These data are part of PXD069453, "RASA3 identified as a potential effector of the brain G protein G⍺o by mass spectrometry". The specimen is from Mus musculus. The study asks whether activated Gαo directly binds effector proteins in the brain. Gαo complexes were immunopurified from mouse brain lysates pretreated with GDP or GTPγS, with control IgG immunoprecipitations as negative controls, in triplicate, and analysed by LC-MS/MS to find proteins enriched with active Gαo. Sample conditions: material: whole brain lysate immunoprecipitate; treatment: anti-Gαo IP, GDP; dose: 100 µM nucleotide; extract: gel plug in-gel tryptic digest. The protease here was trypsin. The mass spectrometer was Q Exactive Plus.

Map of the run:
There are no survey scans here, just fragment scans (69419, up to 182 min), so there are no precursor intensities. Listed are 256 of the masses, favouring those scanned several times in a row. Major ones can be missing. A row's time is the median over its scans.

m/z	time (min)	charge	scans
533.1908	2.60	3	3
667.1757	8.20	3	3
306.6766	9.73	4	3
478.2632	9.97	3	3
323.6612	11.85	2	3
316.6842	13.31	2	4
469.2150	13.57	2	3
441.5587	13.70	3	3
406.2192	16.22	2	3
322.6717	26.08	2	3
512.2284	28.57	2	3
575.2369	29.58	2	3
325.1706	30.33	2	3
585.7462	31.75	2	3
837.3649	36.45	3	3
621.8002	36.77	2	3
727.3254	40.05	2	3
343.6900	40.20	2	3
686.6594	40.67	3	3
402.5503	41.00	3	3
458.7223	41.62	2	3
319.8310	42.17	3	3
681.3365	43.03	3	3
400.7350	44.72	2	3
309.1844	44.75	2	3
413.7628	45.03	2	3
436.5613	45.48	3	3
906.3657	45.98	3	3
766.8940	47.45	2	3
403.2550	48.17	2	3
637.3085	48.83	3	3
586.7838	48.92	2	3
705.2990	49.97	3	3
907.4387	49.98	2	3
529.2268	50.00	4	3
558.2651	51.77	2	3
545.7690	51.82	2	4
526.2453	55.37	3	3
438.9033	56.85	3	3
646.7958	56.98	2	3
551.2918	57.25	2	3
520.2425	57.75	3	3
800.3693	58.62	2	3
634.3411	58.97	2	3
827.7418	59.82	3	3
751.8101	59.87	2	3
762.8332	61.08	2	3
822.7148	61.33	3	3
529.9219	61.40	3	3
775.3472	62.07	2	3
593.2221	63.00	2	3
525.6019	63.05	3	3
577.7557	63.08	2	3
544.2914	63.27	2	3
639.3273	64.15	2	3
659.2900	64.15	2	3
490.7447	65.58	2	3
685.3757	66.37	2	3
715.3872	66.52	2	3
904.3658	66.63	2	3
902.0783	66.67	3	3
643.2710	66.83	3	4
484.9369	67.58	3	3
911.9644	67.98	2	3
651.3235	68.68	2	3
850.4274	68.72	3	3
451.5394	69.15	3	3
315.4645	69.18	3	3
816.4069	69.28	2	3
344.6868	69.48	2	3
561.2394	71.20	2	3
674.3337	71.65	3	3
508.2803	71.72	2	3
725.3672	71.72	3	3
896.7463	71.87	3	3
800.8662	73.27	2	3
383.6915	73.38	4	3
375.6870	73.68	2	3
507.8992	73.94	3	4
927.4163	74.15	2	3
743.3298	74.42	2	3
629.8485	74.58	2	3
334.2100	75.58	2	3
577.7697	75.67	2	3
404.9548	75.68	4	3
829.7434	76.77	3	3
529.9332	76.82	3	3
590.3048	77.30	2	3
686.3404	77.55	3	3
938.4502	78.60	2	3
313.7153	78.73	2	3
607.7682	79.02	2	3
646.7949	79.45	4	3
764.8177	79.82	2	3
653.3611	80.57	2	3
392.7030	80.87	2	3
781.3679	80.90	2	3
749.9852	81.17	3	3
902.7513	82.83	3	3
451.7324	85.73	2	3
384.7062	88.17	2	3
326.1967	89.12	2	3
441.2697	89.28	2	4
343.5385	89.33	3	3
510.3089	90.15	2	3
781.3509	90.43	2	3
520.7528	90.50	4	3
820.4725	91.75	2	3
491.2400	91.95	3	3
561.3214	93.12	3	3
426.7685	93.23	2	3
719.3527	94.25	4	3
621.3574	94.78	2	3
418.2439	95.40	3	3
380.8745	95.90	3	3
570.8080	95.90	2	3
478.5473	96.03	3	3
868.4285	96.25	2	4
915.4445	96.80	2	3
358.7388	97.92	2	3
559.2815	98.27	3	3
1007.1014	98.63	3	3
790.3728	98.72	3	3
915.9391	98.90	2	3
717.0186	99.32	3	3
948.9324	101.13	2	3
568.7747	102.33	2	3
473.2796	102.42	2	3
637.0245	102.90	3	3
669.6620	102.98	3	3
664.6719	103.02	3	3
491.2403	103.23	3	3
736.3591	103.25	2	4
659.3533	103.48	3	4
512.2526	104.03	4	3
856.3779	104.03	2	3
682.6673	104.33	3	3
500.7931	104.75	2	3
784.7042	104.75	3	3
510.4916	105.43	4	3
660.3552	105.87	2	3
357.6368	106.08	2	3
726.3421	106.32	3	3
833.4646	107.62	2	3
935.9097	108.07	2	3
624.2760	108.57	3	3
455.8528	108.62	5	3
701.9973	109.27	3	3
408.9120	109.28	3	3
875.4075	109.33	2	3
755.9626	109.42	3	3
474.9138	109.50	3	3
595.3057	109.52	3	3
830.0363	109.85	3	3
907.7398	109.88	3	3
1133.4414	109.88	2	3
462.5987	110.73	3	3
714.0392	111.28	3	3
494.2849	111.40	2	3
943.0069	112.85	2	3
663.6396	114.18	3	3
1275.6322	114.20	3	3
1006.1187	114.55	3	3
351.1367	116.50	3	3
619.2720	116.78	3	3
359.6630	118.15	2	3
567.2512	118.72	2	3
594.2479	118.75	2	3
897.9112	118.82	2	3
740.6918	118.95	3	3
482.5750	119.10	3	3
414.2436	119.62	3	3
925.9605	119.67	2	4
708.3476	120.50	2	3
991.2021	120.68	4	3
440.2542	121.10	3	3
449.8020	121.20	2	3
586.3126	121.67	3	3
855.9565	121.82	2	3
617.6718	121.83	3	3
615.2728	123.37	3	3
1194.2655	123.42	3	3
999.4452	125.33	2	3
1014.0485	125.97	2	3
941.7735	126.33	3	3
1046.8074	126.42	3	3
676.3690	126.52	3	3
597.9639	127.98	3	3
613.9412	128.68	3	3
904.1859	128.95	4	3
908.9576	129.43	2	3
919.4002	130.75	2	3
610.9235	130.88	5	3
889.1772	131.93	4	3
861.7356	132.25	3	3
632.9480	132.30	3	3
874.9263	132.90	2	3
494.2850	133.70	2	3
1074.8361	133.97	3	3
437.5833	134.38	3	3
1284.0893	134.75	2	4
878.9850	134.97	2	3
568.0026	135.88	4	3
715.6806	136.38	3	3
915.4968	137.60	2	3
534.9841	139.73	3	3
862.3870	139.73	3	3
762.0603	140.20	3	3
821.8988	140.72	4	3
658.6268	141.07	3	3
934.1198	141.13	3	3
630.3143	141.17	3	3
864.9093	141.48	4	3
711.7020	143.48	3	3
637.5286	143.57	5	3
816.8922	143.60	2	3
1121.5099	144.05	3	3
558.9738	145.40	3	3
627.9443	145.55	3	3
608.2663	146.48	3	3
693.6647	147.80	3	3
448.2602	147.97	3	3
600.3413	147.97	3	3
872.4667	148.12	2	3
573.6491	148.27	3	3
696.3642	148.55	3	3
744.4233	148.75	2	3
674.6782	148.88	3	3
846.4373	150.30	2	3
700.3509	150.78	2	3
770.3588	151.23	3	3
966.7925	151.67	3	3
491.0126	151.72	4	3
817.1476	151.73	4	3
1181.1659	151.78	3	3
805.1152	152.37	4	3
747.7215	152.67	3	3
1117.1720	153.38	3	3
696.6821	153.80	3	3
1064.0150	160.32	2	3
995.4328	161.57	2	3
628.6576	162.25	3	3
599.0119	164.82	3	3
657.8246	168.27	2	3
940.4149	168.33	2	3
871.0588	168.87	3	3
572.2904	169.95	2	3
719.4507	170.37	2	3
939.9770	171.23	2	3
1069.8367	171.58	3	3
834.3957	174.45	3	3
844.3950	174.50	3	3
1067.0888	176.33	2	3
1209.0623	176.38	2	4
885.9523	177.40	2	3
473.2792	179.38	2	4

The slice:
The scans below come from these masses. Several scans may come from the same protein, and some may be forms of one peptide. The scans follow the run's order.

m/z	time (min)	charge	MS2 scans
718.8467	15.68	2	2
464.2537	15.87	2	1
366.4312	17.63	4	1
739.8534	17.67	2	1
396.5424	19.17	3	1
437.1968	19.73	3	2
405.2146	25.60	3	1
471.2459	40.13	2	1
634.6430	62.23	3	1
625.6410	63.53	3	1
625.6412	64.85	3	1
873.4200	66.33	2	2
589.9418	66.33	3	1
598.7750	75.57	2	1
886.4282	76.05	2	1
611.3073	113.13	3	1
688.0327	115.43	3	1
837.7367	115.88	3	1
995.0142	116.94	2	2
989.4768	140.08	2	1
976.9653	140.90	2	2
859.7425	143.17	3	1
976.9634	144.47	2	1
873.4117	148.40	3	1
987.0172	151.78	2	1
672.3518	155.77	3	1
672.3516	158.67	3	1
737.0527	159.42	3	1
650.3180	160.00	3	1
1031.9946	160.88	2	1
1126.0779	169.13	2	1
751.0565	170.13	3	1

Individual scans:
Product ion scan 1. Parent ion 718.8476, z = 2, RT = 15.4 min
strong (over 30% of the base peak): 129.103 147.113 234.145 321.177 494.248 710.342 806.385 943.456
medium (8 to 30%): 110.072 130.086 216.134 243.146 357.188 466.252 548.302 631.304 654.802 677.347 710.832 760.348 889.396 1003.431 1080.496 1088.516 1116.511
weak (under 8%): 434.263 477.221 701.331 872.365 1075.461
Ions assigned:
* 147.113 = y1
* 234.145 = y2
* 321.177 = y3
* 434.263 = y4
* 548.302 = y5
* 677.347 = y6
* 806.385 = y7
* 943.456 = y8
* 1080.496 = y9
* 654.802 = y11^2
* 243.146 = b2
* 357.188 = b3
* 494.248 = b4
* 631.304 = b5
* 760.348 = b6
* 889.396 = b7
* 1003.431 = b8
* 1116.511 = b9
* 129.103 = y1-H2O
* 130.086 = y1-NH3
* 216.134 = y2-H2O
* 477.221 = b4-NH3
* 872.365 = b7-NH3
* 466.252 = a4
* 710.342 = parent-NH3^2
* 110.072 = imm(H)
Ranking:
* KNNHHEENISSK (0.99)
From: Spectrin alpha chain, non-erythrocytic 1 (Sptan1, P16546)

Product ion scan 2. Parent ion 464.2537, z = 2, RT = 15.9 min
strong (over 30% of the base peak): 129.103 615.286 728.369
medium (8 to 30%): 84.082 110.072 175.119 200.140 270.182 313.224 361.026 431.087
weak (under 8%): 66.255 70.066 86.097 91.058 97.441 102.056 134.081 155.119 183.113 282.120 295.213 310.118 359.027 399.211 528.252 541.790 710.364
Ions assigned:
* 175.119 = y1
* 399.211 = y3
* 528.252 = y4
* 615.286 = y5
* 728.369 = y6
* 200.140 = b2
* 313.224 = b3
* 710.364 = y6-H2O
* 183.113 = b2-NH3
* 295.213 = b3-H2O
* 84.082 = imm(K-NH3)
* 86.097 = imm(L/I)
* 102.056 = imm(E)
* 110.072 = imm(H)
Ranking:
* AKLSESHR (0.99)
From: Spectrin alpha chain, non-erythrocytic 1 (Sptan1, P16546)

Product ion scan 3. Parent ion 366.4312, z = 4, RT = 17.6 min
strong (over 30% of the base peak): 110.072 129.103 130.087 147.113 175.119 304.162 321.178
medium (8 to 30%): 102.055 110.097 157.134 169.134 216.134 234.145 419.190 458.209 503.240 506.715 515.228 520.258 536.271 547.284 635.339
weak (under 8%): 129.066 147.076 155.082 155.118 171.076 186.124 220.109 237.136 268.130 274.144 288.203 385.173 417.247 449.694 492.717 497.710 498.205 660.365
Compared with scan 1, the neutral mass is about 26.02 Da heavier. Recurring here: scan 1's y1, y2 and y3.
Ions assigned:
* 147.113 = y1
* 234.145 = y2
* 321.178 = y3
* 155.118 = b1
* 458.209 = b7^2
* 515.228 = b8^2
* 129.103 = y1-H2O
* 130.087 = y1-NH3
* 216.134 = y2-H2O
* 503.240 = b4-NH3
* 385.173 = b6-NH3^2
* 449.694 = b7-NH3^2
* 506.715 = b8-NH3^2
* 102.055 = imm(E)
* 110.072 = imm(H)
Ranking:
* (+26)-KNNHHEENISSK (0.85)
From: Spectrin alpha chain, non-erythrocytic 1 (Sptan1, P16546)

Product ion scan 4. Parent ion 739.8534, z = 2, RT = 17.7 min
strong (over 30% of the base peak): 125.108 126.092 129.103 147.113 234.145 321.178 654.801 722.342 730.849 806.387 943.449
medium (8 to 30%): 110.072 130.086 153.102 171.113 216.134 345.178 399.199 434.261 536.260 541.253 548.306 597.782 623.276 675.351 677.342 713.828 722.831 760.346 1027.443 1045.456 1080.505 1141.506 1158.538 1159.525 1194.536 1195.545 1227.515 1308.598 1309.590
Against scan 1, the neutral mass is about 42.01 Da heavier. Shared peaks include that scan's y3, y4, y5, y6, y7, y8, y9 and y11^2. Shifted by that mass: that scan's b3 to 399.199, b4 to 536.260, b8 to 1045.456, b9 to 1158.538.
Ions assigned:
* 147.113 = y1
* 234.145 = y2
* 321.178 = y3
* 434.261 = y4
* 548.306 = y5
* 677.342 = y6
* 806.387 = y7
* 943.449 = y8
* 1080.505 = y9
* 1194.536 = y10
* 597.782 = y10^2
* 1308.598 = y11
* 654.801 = y11^2
* 171.113 = b1
* 399.199 = b3
* 536.260 = b4
* 1045.456 = b8
* 1158.538 = b9
* 623.276 = b10^2
* 129.103 = y1-H2O
* 130.086 = y1-NH3
* 216.134 = y2-H2O
* 1027.443 = b8-H2O
* 1141.506 = b9-NH3
* 730.849 = parent-H2O^2
* 110.072 = imm(H)
* 1195.545 = y10 isotope
Ranking:
* (ac)-KNNHHEENISSK (0.90)
From: Spectrin alpha chain, non-erythrocytic 1 (Sptan1, P16546)

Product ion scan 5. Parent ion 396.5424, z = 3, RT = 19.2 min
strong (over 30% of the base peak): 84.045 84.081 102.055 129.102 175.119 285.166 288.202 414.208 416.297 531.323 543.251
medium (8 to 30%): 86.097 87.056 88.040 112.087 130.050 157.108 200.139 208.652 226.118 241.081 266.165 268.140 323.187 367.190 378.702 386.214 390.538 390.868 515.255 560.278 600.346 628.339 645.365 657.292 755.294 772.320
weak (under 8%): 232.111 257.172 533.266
Ions assigned:
* 175.119 = y1
* 288.202 = y2
* 416.297 = y3
* 208.652 = y3^2
* 531.323 = y4
* 266.165 = y4^2
* 645.365 = y5
* 323.187 = y5^2
* 285.166 = b2
* 414.208 = b3
* 543.251 = b4
* 657.292 = b5
* 772.320 = b6
* 157.108 = y1-H2O
* 200.139 = y3-NH3^2
* 628.339 = y5-NH3
* 378.702 = y6-H2O^2
* 268.140 = b2-NH3
* 755.294 = b6-NH3
* 257.172 = a2
* 386.214 = a3
* 515.255 = a4
* 390.538 = parent-H2O^3
* 390.868 = parent-NH3^3
* 84.045 = imm(E-H2O)
* 84.081 = imm(K-NH3)
* 86.097 = imm(L/I)
* 87.056 = imm(N)
* 88.040 = imm(D)
* 102.055 = imm(E)
* 112.087 = imm(R-NH3)
Ranking:
* RQEENDKLR (0.99)
From: Spectrin alpha chain, non-erythrocytic 1 (Sptan1, P16546)

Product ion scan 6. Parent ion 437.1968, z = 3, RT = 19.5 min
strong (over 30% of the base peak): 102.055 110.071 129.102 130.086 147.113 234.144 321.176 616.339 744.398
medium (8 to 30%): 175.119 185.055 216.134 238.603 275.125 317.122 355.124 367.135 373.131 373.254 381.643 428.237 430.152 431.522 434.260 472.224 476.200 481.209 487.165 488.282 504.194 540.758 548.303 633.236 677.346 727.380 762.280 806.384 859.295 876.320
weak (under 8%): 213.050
Relative to scan 1, this peptide measures about 127.11 Da lighter. Recurring here: that scan's y1, y2, y3, y4, y5, y6 and y7. Shifted by that mass: scan 1's b4 to 367.135 (b3 here), b5 to 504.194 (b4 here), b6 to 633.236 (b5 here), b7 to 762.280 (b6 here), b8 to 876.320 (b7 here).
Ions assigned:
* 147.113 = y1
* 234.144 = y2
* 321.176 = y3
* 434.260 = y4
* 548.303 = y5
* 677.346 = y6
* 806.384 = y7
* 472.224 = y8^2
* 540.758 = y9^2
* 367.135 = b3
* 504.194 = b4
* 633.236 = b5
* 317.122 = b5^2
* 762.280 = b6
* 381.643 = b6^2
* 876.320 = b7
* 129.102 = y1-H2O
* 130.086 = y1-NH3
* 216.134 = y2-H2O
* 213.050 = b2-NH3
* 487.165 = b4-NH3
* 373.131 = b6-NH3^2
* 859.295 = b7-NH3
* 430.152 = b7-NH3^2
* 476.200 = a4
* 431.522 = parent-NH3^3
* 275.125 = HH internal
* 102.055 = imm(E)
* 110.071 = imm(H)
Ranking:
* N(deam)NHHEENISSK (0.50)
* NN(deam)HHEENISSK (0.50)
From: Spectrin alpha chain, non-erythrocytic 1 (Sptan1, P16546)

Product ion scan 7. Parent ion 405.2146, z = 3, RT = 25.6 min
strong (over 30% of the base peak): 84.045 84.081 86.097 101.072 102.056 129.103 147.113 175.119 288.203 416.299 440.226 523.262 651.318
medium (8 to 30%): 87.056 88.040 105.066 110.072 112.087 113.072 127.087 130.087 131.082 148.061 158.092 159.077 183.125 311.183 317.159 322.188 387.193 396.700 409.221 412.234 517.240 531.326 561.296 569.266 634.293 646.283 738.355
Relative to scan 5, this peptide measures about 26.02 Da heavier. Shared peaks include scan 5's y1, y2, y3 and y4. Shifted by that mass: that scan's b2 to 311.183, b3 to 440.226, b4 to 569.266.
Ions assigned:
* 175.119 = y1
* 288.203 = y2
* 416.299 = y3
* 531.326 = y4
* 183.125 = b1
* 311.183 = b2
* 440.226 = b3
* 569.266 = b4
* 158.092 = y1-NH3
* 412.234 = a3
* 84.045 = imm(E-H2O)
* 84.081 = imm(K-NH3)
* 86.097 = imm(L/I)
* 87.056 = imm(N)
* 88.040 = imm(D)
* 101.072 = imm(Q)
* 102.056 = imm(E)
* 112.087 = imm(R-NH3)
Ranking:
* (+26)-RQEENDKLR (0.85)
From: Spectrin alpha chain, non-erythrocytic 1 (Sptan1, P16546)

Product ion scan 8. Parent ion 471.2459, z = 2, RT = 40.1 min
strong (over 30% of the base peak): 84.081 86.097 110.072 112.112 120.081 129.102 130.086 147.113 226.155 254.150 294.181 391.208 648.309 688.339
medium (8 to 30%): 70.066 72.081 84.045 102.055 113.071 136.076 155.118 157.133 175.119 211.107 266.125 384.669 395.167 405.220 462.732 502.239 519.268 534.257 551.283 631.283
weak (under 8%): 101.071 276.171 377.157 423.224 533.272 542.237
Ions assigned:
* 147.113 = y1
* 294.181 = y2
* 423.224 = y3
* 551.283 = y4
* 688.339 = y5
* 254.150 = b2
* 391.208 = b3
* 519.268 = b4
* 648.309 = b5
* 129.102 = y1-H2O
* 130.086 = y1-NH3
* 276.171 = y2-H2O
* 533.272 = y4-H2O
* 534.257 = y4-NH3
* 502.239 = b4-NH3
* 631.283 = b5-NH3
* 112.112 = a1
* 226.155 = a2
* 462.732 = parent-NH3^2
* 266.125 = HQ internal
* 377.157 = HQE-H2O internal
* 395.167 = HQE internal
* 542.237 = HQEF internal
* 84.045 = imm(E-H2O)
* 84.081 = imm(K-NH3)
* 86.097 = imm(L/I)
* 101.071 = imm(Q)
* 102.055 = imm(E)
* 110.072 = imm(H)
* 120.081 = imm(F)
Ranking:
* (+26)-LNHQEFK (0.90)
From: Spectrin alpha chain, non-erythrocytic 1 (Sptan1, P16546)

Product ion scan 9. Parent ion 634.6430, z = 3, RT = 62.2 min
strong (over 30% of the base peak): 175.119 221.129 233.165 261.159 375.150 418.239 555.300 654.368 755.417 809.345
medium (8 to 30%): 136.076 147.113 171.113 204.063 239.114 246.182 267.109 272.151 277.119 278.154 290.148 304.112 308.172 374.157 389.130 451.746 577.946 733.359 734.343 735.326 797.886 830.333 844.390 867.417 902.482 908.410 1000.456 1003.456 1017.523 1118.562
Ions assigned:
* 175.119 = y1
* 290.148 = y2
* 418.239 = y3
* 555.300 = y4
* 278.154 = y4^2
* 654.368 = y5
* 755.417 = y6
* 902.482 = y7
* 451.746 = y7^2
* 1118.562 = y9
* 733.359 = y12^2
* 797.886 = y13^2
* 171.113 = b1
* 308.172 = b2
* 239.114 = HE-CO internal
* 267.109 = HE internal
* 277.119 = FE internal
Ranking:
* (ac)-KHEAFETDFTVHKDR (0.90)
From: Spectrin alpha chain, non-erythrocytic 1 (Sptan1, P16546)

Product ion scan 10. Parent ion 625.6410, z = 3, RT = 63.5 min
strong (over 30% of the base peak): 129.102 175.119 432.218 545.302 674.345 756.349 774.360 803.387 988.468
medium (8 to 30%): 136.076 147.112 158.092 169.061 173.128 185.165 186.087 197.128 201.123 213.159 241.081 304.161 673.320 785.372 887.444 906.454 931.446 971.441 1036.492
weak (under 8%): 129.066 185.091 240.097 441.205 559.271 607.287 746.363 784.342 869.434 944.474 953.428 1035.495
Ions assigned:
* 175.119 = y1
* 304.161 = y2
* 432.218 = y3
* 545.302 = y4
* 674.345 = y5
* 803.387 = y6
* 931.446 = y7
* 988.468 = y8
* 559.271 = b5
* 774.360 = b7
* 887.444 = b8
* 944.474 = b9
* 158.092 = y1-NH3
* 785.372 = y6-H2O
* 971.441 = y8-NH3
* 756.349 = b7-H2O
* 869.434 = b8-H2O
* 746.363 = a7
* 173.128 = LS-CO internal
* 186.087 = GQ internal
* 201.123 = LS internal
Ranking:
* KLSDDNTIGQEEIQQ(deam)R (0.95)
From: Spectrin alpha chain, non-erythrocytic 1 (Sptan1, P16546)

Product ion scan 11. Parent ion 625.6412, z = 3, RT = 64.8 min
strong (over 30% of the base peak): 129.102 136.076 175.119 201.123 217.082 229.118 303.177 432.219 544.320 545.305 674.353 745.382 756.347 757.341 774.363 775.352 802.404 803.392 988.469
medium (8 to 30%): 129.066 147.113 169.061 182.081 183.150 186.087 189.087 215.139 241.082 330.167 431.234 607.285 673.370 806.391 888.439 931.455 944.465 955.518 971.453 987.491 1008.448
Same precursor as scan 10. A modification may sit on another residue here, which would move the fragments between the two sites. Recurring here: that scan's b9, y1, y3, y4, y5, y6, y7 and y8.
Ions assigned:
* 175.119 = y1
* 303.177 = y2
* 432.219 = y3
* 545.305 = y4
* 674.353 = y5
* 803.392 = y6
* 931.455 = y7
* 988.469 = y8
* 774.363 = b7
* 944.465 = b9
* 756.347 = b7-H2O
* 757.341 = b7-NH3
* 186.087 = GQ internal
* 201.123 = LS internal
* 215.139 = TI internal
Ranking:
* KLSDDNTIGQEEIQ(deam)QR (0.85)
* KLSDDNTIGQ(deam)EEIQQR (0.05)
* KLSDDNTIGQEEIQQ(deam)R (0.05)
From: Spectrin alpha chain, non-erythrocytic 1 (Sptan1, P16546)

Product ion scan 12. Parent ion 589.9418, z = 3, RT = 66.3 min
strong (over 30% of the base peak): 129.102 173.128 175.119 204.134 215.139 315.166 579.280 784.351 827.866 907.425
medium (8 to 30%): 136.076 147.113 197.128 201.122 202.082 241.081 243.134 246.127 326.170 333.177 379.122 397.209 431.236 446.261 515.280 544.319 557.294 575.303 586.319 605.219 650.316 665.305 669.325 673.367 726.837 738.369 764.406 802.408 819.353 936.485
Ions assigned:
* 175.119 = y1
* 431.236 = y3
* 544.319 = y4
* 673.367 = y5
* 802.408 = y6
* 726.837 = y12^2
* 784.351 = y13^2
* 827.866 = y14^2
* 201.122 = b2
* 819.353 = y14-NH3^2
* 173.128 = a2
Ranking:
* LSDDNTIGQEEIQQR, carrying a sodium ion in place of a proton (+21.982 Da) at an undetermined site (0.90)
From: Spectrin alpha chain, non-erythrocytic 1 (Sptan1, P16546)

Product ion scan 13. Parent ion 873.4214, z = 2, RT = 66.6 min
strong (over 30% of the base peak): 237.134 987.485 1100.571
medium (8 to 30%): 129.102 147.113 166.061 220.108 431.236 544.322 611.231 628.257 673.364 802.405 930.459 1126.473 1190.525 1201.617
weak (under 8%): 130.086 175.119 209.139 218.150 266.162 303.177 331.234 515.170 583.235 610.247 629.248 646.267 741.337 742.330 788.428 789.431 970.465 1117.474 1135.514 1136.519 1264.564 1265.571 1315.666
Relative to scan 12, this peptide measures about 21.98 Da lighter. Shared peaks include that scan's y1, y3, y4, y5 and y6.
Ions assigned:
* 175.119 = y1
* 303.177 = y2
* 431.236 = y3
* 544.322 = y4
* 673.364 = y5
* 802.405 = y6
* 930.459 = y7
* 987.485 = y8
* 1100.571 = y9
* 1201.617 = y10
* 1315.666 = y11
* 646.267 = b6
* 970.465 = y8-NH3
* 628.257 = b6-H2O
* 741.337 = b7-H2O
* 742.330 = b7-NH3
Ranking:
* LSDDNTIGQEEIQQR (0.99)
From: Spectrin alpha chain, non-erythrocytic 1 (Sptan1, P16546)

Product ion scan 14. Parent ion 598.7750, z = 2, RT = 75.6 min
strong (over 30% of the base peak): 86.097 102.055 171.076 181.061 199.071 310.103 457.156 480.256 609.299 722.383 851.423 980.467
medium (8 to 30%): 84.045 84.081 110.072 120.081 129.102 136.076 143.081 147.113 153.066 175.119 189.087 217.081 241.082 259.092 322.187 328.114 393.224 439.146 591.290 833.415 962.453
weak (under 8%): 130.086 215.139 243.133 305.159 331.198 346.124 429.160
Ions assigned:
* 175.119 = y1
* 322.187 = y2
* 393.224 = y3
* 480.256 = y4
* 609.299 = y5
* 722.383 = y6
* 851.423 = y7
* 980.467 = y8
* 217.081 = b2
* 346.124 = b3
* 591.290 = y5-H2O
* 833.415 = y7-H2O
* 962.453 = y8-H2O
* 199.071 = b2-H2O
* 328.114 = b3-H2O
* 457.156 = b4-H2O
* 102.055 = a1
* 189.087 = a2
* 215.139 = EI-CO internal
* 241.082 = EE-H2O internal
* 243.133 = EI internal
* 259.092 = EE internal
* 84.045 = imm(E-H2O)
* 86.097 = imm(L/I)
* 120.081 = imm(F)
Ranking:
* (ac)-SSEEIESAFR (0.75)
From: Spectrin alpha chain, non-erythrocytic 1 (Sptan1, P16546), if the peptide is right

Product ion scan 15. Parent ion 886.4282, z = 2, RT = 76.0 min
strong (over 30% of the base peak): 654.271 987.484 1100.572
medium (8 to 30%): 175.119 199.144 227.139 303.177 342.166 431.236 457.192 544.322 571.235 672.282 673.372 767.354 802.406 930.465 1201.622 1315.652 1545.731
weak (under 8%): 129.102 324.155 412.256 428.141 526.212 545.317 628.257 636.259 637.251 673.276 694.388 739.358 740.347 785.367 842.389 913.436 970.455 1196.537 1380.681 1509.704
Against scan 13, this peptide measures about 26.01 Da heavier. The peaks in common include scan 13's y3, y4, y6, y7, y8, y9, y10 and y11. Moved by the same mass: that scan's b6 to 672.282.
Ions assigned:
* 175.119 = y1
* 303.177 = y2
* 431.236 = y3
* 544.322 = y4
* 802.406 = y6
* 930.465 = y7
* 987.484 = y8
* 1100.572 = y9
* 1201.622 = y10
* 1315.652 = y11
* 1545.731 = y13
* 227.139 = b2
* 342.166 = b3
* 457.192 = b4
* 571.235 = b5
* 672.282 = b6
* 785.367 = b7
* 842.389 = b8
* 970.455 = b9
* 913.436 = y7-NH3
* 324.155 = b3-H2O
* 654.271 = b6-H2O
* 767.354 = b7-H2O
* 199.144 = a2
Ranking:
* (+26)-LSDDNTIGQEEIQQR (0.85)
From: Spectrin alpha chain, non-erythrocytic 1 (Sptan1, P16546)

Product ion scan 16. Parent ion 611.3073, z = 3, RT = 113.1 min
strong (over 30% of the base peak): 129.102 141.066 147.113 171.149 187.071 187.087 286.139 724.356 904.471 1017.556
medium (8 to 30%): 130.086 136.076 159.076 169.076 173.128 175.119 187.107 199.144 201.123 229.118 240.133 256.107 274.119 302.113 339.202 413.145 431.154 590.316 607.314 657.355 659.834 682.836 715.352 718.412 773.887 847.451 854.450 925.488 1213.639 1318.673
Ions assigned:
* 147.113 = y1
* 590.316 = y5
* 718.412 = y6
* 847.451 = y7
* 904.471 = y8
* 1017.556 = y9
* 1318.673 = y11
* 659.834 = y11^2
* 724.356 = y12^2
* 773.887 = y13^2
* 187.071 = b2
* 286.139 = b3
* 129.102 = y1-H2O
* 130.086 = y1-NH3
* 715.352 = y12-H2O^2
* 159.076 = a2
* 171.149 = VV-CO internal
* 173.128 = SL-CO internal
* 199.144 = VV internal
* 201.123 = SL internal
* 229.118 = VE internal
* 274.119 = S(fo)W-CO internal
* 302.113 = S(fo)W internal
* 413.145 = ES(fo)W-H2O internal
* 431.154 = ES(fo)W internal
Ranking:
* ADVVES(fo)WIGEKENSLK (0.85)
From: Spectrin alpha chain, non-erythrocytic 1 (Sptan1, P16546)

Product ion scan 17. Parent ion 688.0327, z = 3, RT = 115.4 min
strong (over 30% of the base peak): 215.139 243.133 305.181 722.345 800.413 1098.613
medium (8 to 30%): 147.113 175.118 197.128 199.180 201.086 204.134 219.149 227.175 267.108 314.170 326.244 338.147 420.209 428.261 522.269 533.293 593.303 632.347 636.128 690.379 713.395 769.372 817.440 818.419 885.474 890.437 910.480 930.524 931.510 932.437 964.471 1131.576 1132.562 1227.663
Ions assigned:
* 147.113 = y1
* 204.134 = y2
* 305.181 = y3
* 420.209 = y4
* 533.293 = y5
* 817.440 = y8
* 930.524 = y9
* 1098.613 = y11
* 1227.663 = y12
* 910.480 = y18^2
* 243.133 = b2
* 314.170 = b3
* 964.471 = b9
* 1132.562 = b11
* 800.413 = y8-NH3
* 215.139 = a2
* 201.086 = EA internal
* 267.108 = HE internal
* 338.147 = AHE internal
Ranking:
* LEAELAAHEPAIQGVLDTGK (0.98)
From: Spectrin alpha chain, non-erythrocytic 1 (Sptan1, P16546)

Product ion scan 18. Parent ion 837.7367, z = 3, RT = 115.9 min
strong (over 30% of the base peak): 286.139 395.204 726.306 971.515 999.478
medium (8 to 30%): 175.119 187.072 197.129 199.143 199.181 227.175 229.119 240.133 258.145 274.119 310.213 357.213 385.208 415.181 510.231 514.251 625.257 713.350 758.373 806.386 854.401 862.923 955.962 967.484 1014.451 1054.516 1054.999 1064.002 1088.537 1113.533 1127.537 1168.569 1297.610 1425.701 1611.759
Compared with scan 16, the neutral mass is about 679.29 Da heavier. Shared peaks include scan 16's b2 and b3. Shifted by that mass, divided by the ion's charge: scan 16's y11^2 to 999.478 (y17^2 here), y12^2 to 1064.002 (y18^2 here), y13^2 to 1113.533 (y19^2 here).
Ions assigned:
* 175.119 = y1
* 395.204 = y3
* 510.231 = y4
* 625.257 = y5
* 726.306 = y6
* 854.401 = y7
* 967.484 = y8
* 1054.516 = y9
* 1168.569 = y10
* 1297.610 = y11
* 1425.701 = y12
* 713.350 = y12^2
* 1611.759 = y14
* 806.386 = y14^2
* 862.923 = y15^2
* 955.962 = y16^2
* 999.478 = y17^2
* 1064.002 = y18^2
* 1113.533 = y19^2
* 187.072 = b2
* 286.139 = b3
* 385.208 = b4
* 514.251 = b5
* 1054.999 = y18-H2O^2
* 258.145 = a3
* 357.213 = a4
* 199.143 = VV internal
* 229.119 = VE internal
* 274.119 = SW internal
Ranking:
* ADVVESWIGEKENSLKTDDYGR (0.99)
From: Spectrin alpha chain, non-erythrocytic 1 (Sptan1, P16546)

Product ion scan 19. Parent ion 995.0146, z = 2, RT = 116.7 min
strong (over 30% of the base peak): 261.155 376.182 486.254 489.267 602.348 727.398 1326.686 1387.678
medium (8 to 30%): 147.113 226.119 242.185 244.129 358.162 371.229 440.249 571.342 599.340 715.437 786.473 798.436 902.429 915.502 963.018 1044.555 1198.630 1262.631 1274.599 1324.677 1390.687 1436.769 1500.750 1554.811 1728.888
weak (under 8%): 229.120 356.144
Ions assigned:
* 147.113 = y1
* 261.155 = y2
* 376.182 = y3
* 489.267 = y4
* 602.348 = y5
* 715.437 = y6
* 786.473 = y7
* 1044.555 = y9
* 1262.631 = y11
* 1390.687 = y13
* 242.185 = b2
* 371.229 = b3
* 486.254 = b4
* 599.340 = b5
* 727.398 = b7
* 798.436 = b8
* 1274.599 = b12
* 1387.678 = b13
* 1500.750 = b14
* 1728.888 = b16
* 244.129 = y2-NH3
* 1198.630 = y11-CH4SO
* 1326.686 = y13-CH4SO
* 1436.769 = b14-CH4SO
* 571.342 = a5
* 963.018 = parent-CH4SO^2
* 229.120 = DL internal
* 358.162 = IED internal
Ranking:
* KIEDLGAAM(ox)EEALILDNK (0.99)
From: Spectrin alpha chain, non-erythrocytic 1 (Sptan1, P16546)

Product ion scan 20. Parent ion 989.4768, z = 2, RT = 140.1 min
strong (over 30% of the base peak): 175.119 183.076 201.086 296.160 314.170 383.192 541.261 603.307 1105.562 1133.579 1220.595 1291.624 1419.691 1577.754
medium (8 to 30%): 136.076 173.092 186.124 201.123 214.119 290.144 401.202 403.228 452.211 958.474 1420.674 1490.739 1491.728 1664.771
Ions assigned:
* 175.119 = y1
* 290.144 = y2
* 403.228 = y3
* 603.307 = y5
* 1105.562 = y9
* 1220.595 = y10
* 1291.624 = y11
* 1419.691 = y12
* 1577.754 = y14
* 1664.771 = y15
* 201.086 = b2
* 314.170 = b3
* 401.202 = b4
* 183.076 = b2-H2O
* 296.160 = b3-H2O
* 383.192 = b4-H2O
* 541.261 = b6-H2O
* 173.092 = a2
* 201.123 = SL internal
Ranking:
* (+26)-SSLSSAQADFNQLAELDR (0.85)
From: Spectrin alpha chain, non-erythrocytic 1 (Sptan1, P16546)

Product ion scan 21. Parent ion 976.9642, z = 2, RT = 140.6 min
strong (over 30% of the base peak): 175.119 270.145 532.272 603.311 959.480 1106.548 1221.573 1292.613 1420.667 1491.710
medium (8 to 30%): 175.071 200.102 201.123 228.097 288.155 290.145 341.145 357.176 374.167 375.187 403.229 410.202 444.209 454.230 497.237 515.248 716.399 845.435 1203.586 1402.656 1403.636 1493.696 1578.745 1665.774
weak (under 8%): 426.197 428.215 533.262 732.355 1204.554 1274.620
Relative to scan 20, the neutral mass is about 25.03 Da lighter. Shared peaks include that scan's y1, y2, y3 and y5.
Ions assigned:
* 175.119 = y1
* 290.145 = y2
* 403.229 = y3
* 532.272 = y4
* 603.311 = y5
* 716.399 = y6
* 845.435 = y7
* 959.480 = y8
* 1106.548 = y9
* 1221.573 = y10
* 1292.613 = y11
* 1420.667 = y12
* 1491.710 = y13
* 1578.745 = y14
* 1665.774 = y15
* 175.071 = b2
* 288.155 = b3
* 375.187 = b4
* 533.262 = b6
* 732.355 = b8
* 1204.554 = y10-NH3
* 1402.656 = y12-H2O
* 270.145 = b3-H2O
* 357.176 = b4-H2O
* 444.209 = b5-H2O
* 515.248 = b6-H2O
* 1403.636 = b14-H2O
* 200.102 = AQ internal
* 201.123 = SL internal
* 374.167 = SSAQ internal
* 428.215 = NQ(deam)LA internal
Ranking:
* SSLSSAQADFNQ(deam)LAELDR (0.95)
From: Spectrin alpha chain, non-erythrocytic 1 (Sptan1, P16546)

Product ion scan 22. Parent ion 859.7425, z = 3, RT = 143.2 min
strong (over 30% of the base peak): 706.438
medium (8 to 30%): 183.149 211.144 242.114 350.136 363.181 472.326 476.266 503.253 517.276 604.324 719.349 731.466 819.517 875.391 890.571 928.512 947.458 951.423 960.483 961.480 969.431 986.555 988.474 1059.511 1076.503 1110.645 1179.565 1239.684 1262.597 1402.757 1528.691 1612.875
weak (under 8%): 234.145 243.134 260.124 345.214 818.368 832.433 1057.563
Ions assigned:
* 363.181 = y3
* 476.266 = y4
* 604.324 = y5
* 719.349 = y6
* 832.433 = y7
* 961.480 = y8
* 1076.503 = y9
* 1262.597 = y10
* 818.368 = b7
* 875.391 = b8
* 988.474 = b9
* 1059.511 = b10
* 960.483 = a9
Ranking:
* YTEHSTVGLAQQWDQ(deam)LDQLGMR (0.98)
From: Spectrin alpha chain, non-erythrocytic 1 (Sptan1, P16546)

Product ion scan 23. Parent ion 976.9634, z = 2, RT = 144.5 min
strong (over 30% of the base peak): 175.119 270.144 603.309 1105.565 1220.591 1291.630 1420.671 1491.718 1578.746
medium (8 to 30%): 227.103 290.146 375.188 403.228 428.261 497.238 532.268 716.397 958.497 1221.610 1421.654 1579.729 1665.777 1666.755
The same precursor as scan 21, but 4 min later. A modification may sit on another residue here, which would move the fragments between the two sites. Shared peaks include that scan's y3, y4, y5, y6, y12, y13, y14 and y15.
Ions assigned:
* 175.119 = y1
* 290.146 = y2
* 403.228 = y3
* 532.268 = y4
* 603.309 = y5
* 716.397 = y6
* 958.497 = y8
* 1105.565 = y9
* 1220.591 = y10
* 1291.630 = y11
* 1420.671 = y12
* 1491.718 = y13
* 1578.746 = y14
* 1665.777 = y15
* 375.188 = b4
* 1421.654 = b14
* 270.144 = b3-H2O
Ranking:
* SSLSSAQ(deam)ADFNQLAELDR (0.99)
From: Spectrin alpha chain, non-erythrocytic 1 (Sptan1, P16546)

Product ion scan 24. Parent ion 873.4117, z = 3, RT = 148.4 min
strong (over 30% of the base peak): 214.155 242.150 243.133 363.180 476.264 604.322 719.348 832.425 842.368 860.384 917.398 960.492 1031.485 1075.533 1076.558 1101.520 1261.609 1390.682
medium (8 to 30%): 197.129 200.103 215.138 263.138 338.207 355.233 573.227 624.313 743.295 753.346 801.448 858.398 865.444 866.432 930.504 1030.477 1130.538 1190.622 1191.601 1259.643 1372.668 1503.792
Against scan 22, the neutral mass is about 41.01 Da heavier. Shared peaks include that scan's y3, y4, y5, y6 and y7.
Ions assigned:
* 363.180 = y3
* 476.264 = y4
* 604.322 = y5
* 719.348 = y6
* 832.425 = y7
* 960.492 = y8
* 573.227 = b4
* 860.384 = b7
* 917.398 = b8
* 1030.477 = b9
* 1101.520 = b10
* 743.295 = b6-H2O
* 842.368 = b7-H2O
* 200.103 = AQ internal
* 214.155 = QL-CO internal
* 242.150 = QL internal
Ranking:
* (ac)-YTEHSTVGLAQQWDQLDQLGMR (0.85)
From: Spectrin alpha chain, non-erythrocytic 1 (Sptan1, P16546)

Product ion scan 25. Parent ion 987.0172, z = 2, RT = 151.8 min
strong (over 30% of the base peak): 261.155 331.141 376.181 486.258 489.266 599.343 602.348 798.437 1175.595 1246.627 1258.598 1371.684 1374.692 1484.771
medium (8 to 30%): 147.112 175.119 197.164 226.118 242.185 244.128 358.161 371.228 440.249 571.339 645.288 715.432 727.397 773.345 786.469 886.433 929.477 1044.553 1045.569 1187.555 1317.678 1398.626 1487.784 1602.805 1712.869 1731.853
Against scan 19, this peptide measures about 15.99 Da lighter. The peaks in common include that scan's y1, y2, y3, y4, y5, y6, y7 and y9. Shifted by that mass: that scan's b12 to 1258.598, b13 to 1371.684, b14 to 1484.771, b16 to 1712.869, y11 to 1246.627.
Ions assigned:
* 147.112 = y1
* 261.155 = y2
* 376.181 = y3
* 489.266 = y4
* 602.348 = y5
* 715.432 = y6
* 786.469 = y7
* 1044.553 = y9
* 1175.595 = y10
* 1246.627 = y11
* 1317.678 = y12
* 1374.692 = y13
* 1487.784 = y14
* 1602.805 = y15
* 1731.853 = y16
* 242.185 = b2
* 371.228 = b3
* 486.258 = b4
* 599.343 = b5
* 727.397 = b7
* 798.437 = b8
* 929.477 = b9
* 1187.555 = b11
* 1258.598 = b12
* 1371.684 = b13
* 1484.771 = b14
* 1712.869 = b16
* 244.128 = y2-NH3
* 331.141 = GAAM internal
* 358.161 = IED internal
Ranking:
* KIEDLGAAMEEALILDNK (0.99)
From: Spectrin alpha chain, non-erythrocytic 1 (Sptan1, P16546)

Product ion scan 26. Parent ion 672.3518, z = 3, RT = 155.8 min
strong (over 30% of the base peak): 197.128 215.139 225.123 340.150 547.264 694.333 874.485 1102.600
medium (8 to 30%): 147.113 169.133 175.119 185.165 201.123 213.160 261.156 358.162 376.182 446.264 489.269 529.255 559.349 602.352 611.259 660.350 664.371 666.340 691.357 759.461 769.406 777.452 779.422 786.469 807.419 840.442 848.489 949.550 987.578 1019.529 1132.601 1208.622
Ions assigned:
* 147.113 = y1
* 261.156 = y2
* 376.182 = y3
* 489.269 = y4
* 602.352 = y5
* 786.469 = y7
* 769.406 = b7
* 840.442 = b8
* 666.340 = parent-H2O^3
Ranking:
* (ac)-KIEDLGAAMEEALILDNK (0.25)
From: Spectrin alpha chain, non-erythrocytic 1 (Sptan1, P16546), if the peptide is right

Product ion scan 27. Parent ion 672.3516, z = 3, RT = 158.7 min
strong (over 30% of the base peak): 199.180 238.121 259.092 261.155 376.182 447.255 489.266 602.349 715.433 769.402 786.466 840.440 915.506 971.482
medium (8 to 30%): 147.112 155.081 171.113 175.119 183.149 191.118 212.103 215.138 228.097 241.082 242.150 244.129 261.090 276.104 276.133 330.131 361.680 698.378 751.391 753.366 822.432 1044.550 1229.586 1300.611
Relative to scan 25, the neutral mass is about 42.01 Da heavier. The peaks in common include scan 25's y1, y2, y3, y4, y5, y6, y7 and y9. Shifted by that mass: scan 25's b7 to 769.402, b8 to 840.440, b9 to 971.482, b11 to 1229.586, b12 to 1300.611.
Ions assigned:
* 147.112 = y1
* 261.155 = y2
* 376.182 = y3
* 489.266 = y4
* 602.349 = y5
* 715.433 = y6
* 786.466 = y7
* 915.506 = y8
* 1044.550 = y9
* 171.113 = b1
* 698.378 = b6
* 769.402 = b7
* 840.440 = b8
* 971.482 = b9
* 1229.586 = b11
* 1300.611 = b12
* 244.129 = y2-NH3
* 751.391 = b7-H2O
* 822.432 = b8-H2O
* 241.082 = EE-H2O internal
* 242.150 = LGA internal
* 259.092 = EE internal
* 261.090 = ME internal
* 330.131 = EEA internal
Ranking:
* (ac)-KIEDLGAAMEEALILDNK (0.90)
From: Spectrin alpha chain, non-erythrocytic 1 (Sptan1, P16546)

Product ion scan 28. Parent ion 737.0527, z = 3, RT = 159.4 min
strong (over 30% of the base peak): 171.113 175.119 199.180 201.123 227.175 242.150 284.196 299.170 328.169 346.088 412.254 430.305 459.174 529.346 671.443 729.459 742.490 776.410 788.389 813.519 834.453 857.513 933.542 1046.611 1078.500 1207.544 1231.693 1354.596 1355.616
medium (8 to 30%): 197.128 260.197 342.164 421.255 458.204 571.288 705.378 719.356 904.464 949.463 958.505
Ions assigned:
* 260.197 = y2
* 430.305 = y4
* 671.443 = y6
* 742.490 = y7
* 813.519 = y8
* 328.169 = b3-H2O
Ranking:
* MTLVASEDYGDTLAAIQGLLK (0.90)
From: Spectrin alpha chain, non-erythrocytic 1 (Sptan1, P16546)

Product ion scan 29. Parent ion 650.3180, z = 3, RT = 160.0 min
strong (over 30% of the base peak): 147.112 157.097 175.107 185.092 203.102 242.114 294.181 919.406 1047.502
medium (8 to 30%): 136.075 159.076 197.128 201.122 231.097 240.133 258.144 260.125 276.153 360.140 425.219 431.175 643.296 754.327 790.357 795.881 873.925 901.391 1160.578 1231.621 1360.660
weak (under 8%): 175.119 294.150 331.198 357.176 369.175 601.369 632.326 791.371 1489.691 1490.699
Ions assigned:
* 147.112 = y1
* 294.181 = y2
* 425.219 = y3
* 643.296 = y5
* 790.357 = y6
* 919.406 = y7
* 1047.502 = y8
* 1160.578 = y9
* 1231.621 = y10
* 1360.660 = y11
* 1489.691 = y12
* 795.881 = y13^2
* 873.925 = y15^2
* 203.102 = b2
* 260.125 = b3
* 901.391 = y7-H2O
* 185.092 = b2-H2O
* 242.114 = b3-H2O
* 175.107 = a2
* 157.097 = GV internal
* 159.076 = TG internal
* 201.122 = VT internal
* 231.097 = TE internal
* 240.133 = KE-H2O internal
* 258.144 = KE internal
* 360.140 = TEE internal
* 431.175 = TEEA internal
* 1490.699 = y12 isotope
Ranking:
* TTGVTEEALKEFSMMFK (0.99)
From: Spectrin alpha chain, non-erythrocytic 1 (Sptan1, P16546)

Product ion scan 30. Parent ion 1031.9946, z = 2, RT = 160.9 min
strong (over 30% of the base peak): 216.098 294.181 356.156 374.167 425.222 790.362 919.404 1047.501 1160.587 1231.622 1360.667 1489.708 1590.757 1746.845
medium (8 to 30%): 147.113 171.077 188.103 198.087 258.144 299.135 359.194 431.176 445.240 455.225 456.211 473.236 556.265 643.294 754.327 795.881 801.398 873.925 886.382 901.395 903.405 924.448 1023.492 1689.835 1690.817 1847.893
Relative to scan 29, this peptide measures about 114.04 Da heavier. The peaks in common include scan 29's y7, y8, y9, y10, y11, y12, y13^2 and y15^2. Shifted by that mass: that scan's b3 to 374.167 (b4 here).
Ions assigned:
* 147.113 = y1
* 294.181 = y2
* 425.222 = y3
* 556.265 = y4
* 643.294 = y5
* 790.362 = y6
* 919.404 = y7
* 1047.501 = y8
* 1160.587 = y9
* 1231.622 = y10
* 1360.667 = y11
* 1489.708 = y12
* 1590.757 = y13
* 795.881 = y13^2
* 1689.835 = y14
* 1746.845 = y15
* 873.925 = y15^2
* 1847.893 = y16
* 924.448 = y16^2
* 216.098 = b2
* 374.167 = b4
* 473.236 = b5
* 903.405 = b9
* 901.395 = y7-H2O
* 198.087 = b2-H2O
* 299.135 = b3-H2O
* 356.156 = b4-H2O
* 455.225 = b5-H2O
* 456.211 = b5-NH3
* 886.382 = b9-NH3
* 188.103 = a2
* 445.240 = a5
* 258.144 = KE internal
* 359.194 = TTGV internal
* 431.176 = TEEA internal
Ranking:
* NTTGVTEEALKEFSMMFK (0.99)
From: Spectrin alpha chain, non-erythrocytic 1 (Sptan1, P16546)

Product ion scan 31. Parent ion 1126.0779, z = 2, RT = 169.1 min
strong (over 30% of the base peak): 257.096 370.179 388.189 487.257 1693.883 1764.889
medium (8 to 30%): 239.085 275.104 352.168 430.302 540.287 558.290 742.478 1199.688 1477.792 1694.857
Ions assigned:
* 430.302 = y4
* 742.478 = y7
* 1199.688 = y12
* 1477.792 = y14
* 1693.883 = y16
* 1764.889 = y17
* 275.104 = b2
* 388.189 = b3
* 487.257 = b4
* 558.290 = b5
* 257.096 = b2-H2O
* 370.179 = b3-H2O
* 540.287 = b5-H2O
Ranking:
* (ac)-MTLVASEDYGDTLAAIQGLLK (0.40)
From: Spectrin alpha chain, non-erythrocytic 1 (Sptan1, P16546), if the peptide is right

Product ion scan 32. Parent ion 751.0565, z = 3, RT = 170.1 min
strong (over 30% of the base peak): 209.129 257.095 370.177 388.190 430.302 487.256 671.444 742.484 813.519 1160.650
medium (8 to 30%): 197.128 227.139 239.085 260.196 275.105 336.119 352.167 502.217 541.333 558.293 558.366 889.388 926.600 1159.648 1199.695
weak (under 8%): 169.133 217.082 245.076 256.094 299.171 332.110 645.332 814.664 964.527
Relative to scan 28, the neutral mass is about 42.01 Da heavier. Recurring here: scan 28's y2, y4, y6, y7 and y8.
Ions assigned:
* 260.196 = y2
* 430.302 = y4
* 558.366 = y5
* 671.444 = y6
* 742.484 = y7
* 813.519 = y8
* 926.600 = y9
* 1199.695 = y12
* 275.105 = b2
* 388.190 = b3
* 487.256 = b4
* 558.293 = b5
* 645.332 = b6
* 889.388 = b8
* 541.333 = y5-NH3
* 257.095 = b2-H2O
* 370.177 = b3-H2O
* 217.082 = SE internal
* 245.076 = ED internal
* 299.171 = IQG internal
* 332.110 = SED internal
* 336.119 = DYG internal
Ranking:
* (+26)-M(ox)TLVASEDYGDTLAAIQGLLK (0.90)
From: Spectrin alpha chain, non-erythrocytic 1 (Sptan1, P16546)

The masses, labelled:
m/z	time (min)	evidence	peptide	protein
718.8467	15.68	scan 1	KNNHHEENISSK	Sptan1
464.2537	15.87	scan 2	AKLSESHR	Sptan1
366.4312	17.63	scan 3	(+26)-KNNHHEENISSK	Sptan1
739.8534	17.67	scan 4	(ac)-KNNHHEENISSK	Sptan1
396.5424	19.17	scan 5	RQEENDKLR	Sptan1
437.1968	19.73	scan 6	N(deam)NHHEENISSK (site uncertain)	Sptan1
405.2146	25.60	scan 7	(+26)-RQEENDKLR	Sptan1
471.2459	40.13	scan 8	(+26)-LNHQEFK	Sptan1
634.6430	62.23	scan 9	(ac)-KHEAFETDFTVHKDR	Sptan1
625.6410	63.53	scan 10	KLSDDNTIGQEEIQQ(deam)R	Sptan1
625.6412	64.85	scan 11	KLSDDNTIGQEEIQ(deam)QR (site uncertain)	Sptan1
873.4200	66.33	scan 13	LSDDNTIGQEEIQQR	Sptan1
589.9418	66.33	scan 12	LSDDNTIGQEEIQQR and a sodium ion in place of a proton (+21.982 Da), position not fixed by the fragments	Sptan1
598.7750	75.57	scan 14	(ac)-SSEEIESAFR (uncertain)	Sptan1, if the peptide is right
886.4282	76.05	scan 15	(+26)-LSDDNTIGQEEIQQR	Sptan1
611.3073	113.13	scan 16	ADVVES(fo)WIGEKENSLK	Sptan1
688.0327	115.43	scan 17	LEAELAAHEPAIQGVLDTGK	Sptan1
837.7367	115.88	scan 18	ADVVESWIGEKENSLKTDDYGR	Sptan1
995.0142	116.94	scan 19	KIEDLGAAM(ox)EEALILDNK	Sptan1
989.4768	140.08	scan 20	(+26)-SSLSSAQADFNQLAELDR	Sptan1
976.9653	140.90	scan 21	SSLSSAQADFNQ(deam)LAELDR	Sptan1
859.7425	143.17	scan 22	YTEHSTVGLAQQWDQ(deam)LDQLGMR	Sptan1
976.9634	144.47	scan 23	SSLSSAQ(deam)ADFNQLAELDR	Sptan1
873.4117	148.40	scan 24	(ac)-YTEHSTVGLAQQWDQLDQLGMR	Sptan1
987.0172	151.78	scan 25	KIEDLGAAMEEALILDNK	Sptan1
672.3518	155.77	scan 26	(ac)-KIEDLGAAMEEALILDNK (only a guess)	Sptan1, if the peptide is right
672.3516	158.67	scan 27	(ac)-KIEDLGAAMEEALILDNK	Sptan1
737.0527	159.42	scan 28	MTLVASEDYGDTLAAIQGLLK	Sptan1
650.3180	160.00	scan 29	TTGVTEEALKEFSMMFK	Sptan1
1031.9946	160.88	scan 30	NTTGVTEEALKEFSMMFK	Sptan1
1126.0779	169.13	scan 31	(ac)-MTLVASEDYGDTLAAIQGLLK (only a guess)	Sptan1, if the peptide is right
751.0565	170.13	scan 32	(+26)-M(ox)TLVASEDYGDTLAAIQGLLK	Sptan1

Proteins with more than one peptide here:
- Scans 1, 2, 3, 4, 5, 6, 7, 8, 9, 10, 11, 12, 13, 15, 16, 17, 18, 19, 20, 21, 22, 23, 24, 25, 27, 28, 29, 30 and 32: 17 peptides of Spectrin alpha chain, non-erythrocytic 1 (Sptan1, P16546). These scans cover residues 1758-1765, 1809-1844, 1890-1925, 1939-1950, 1985-2006, 2138-2155, 2199-2207, 2264-2303, 2316-2333 and 2343-2349 of its 2472 residues. Scans 14, 26 and 31 may belong here too.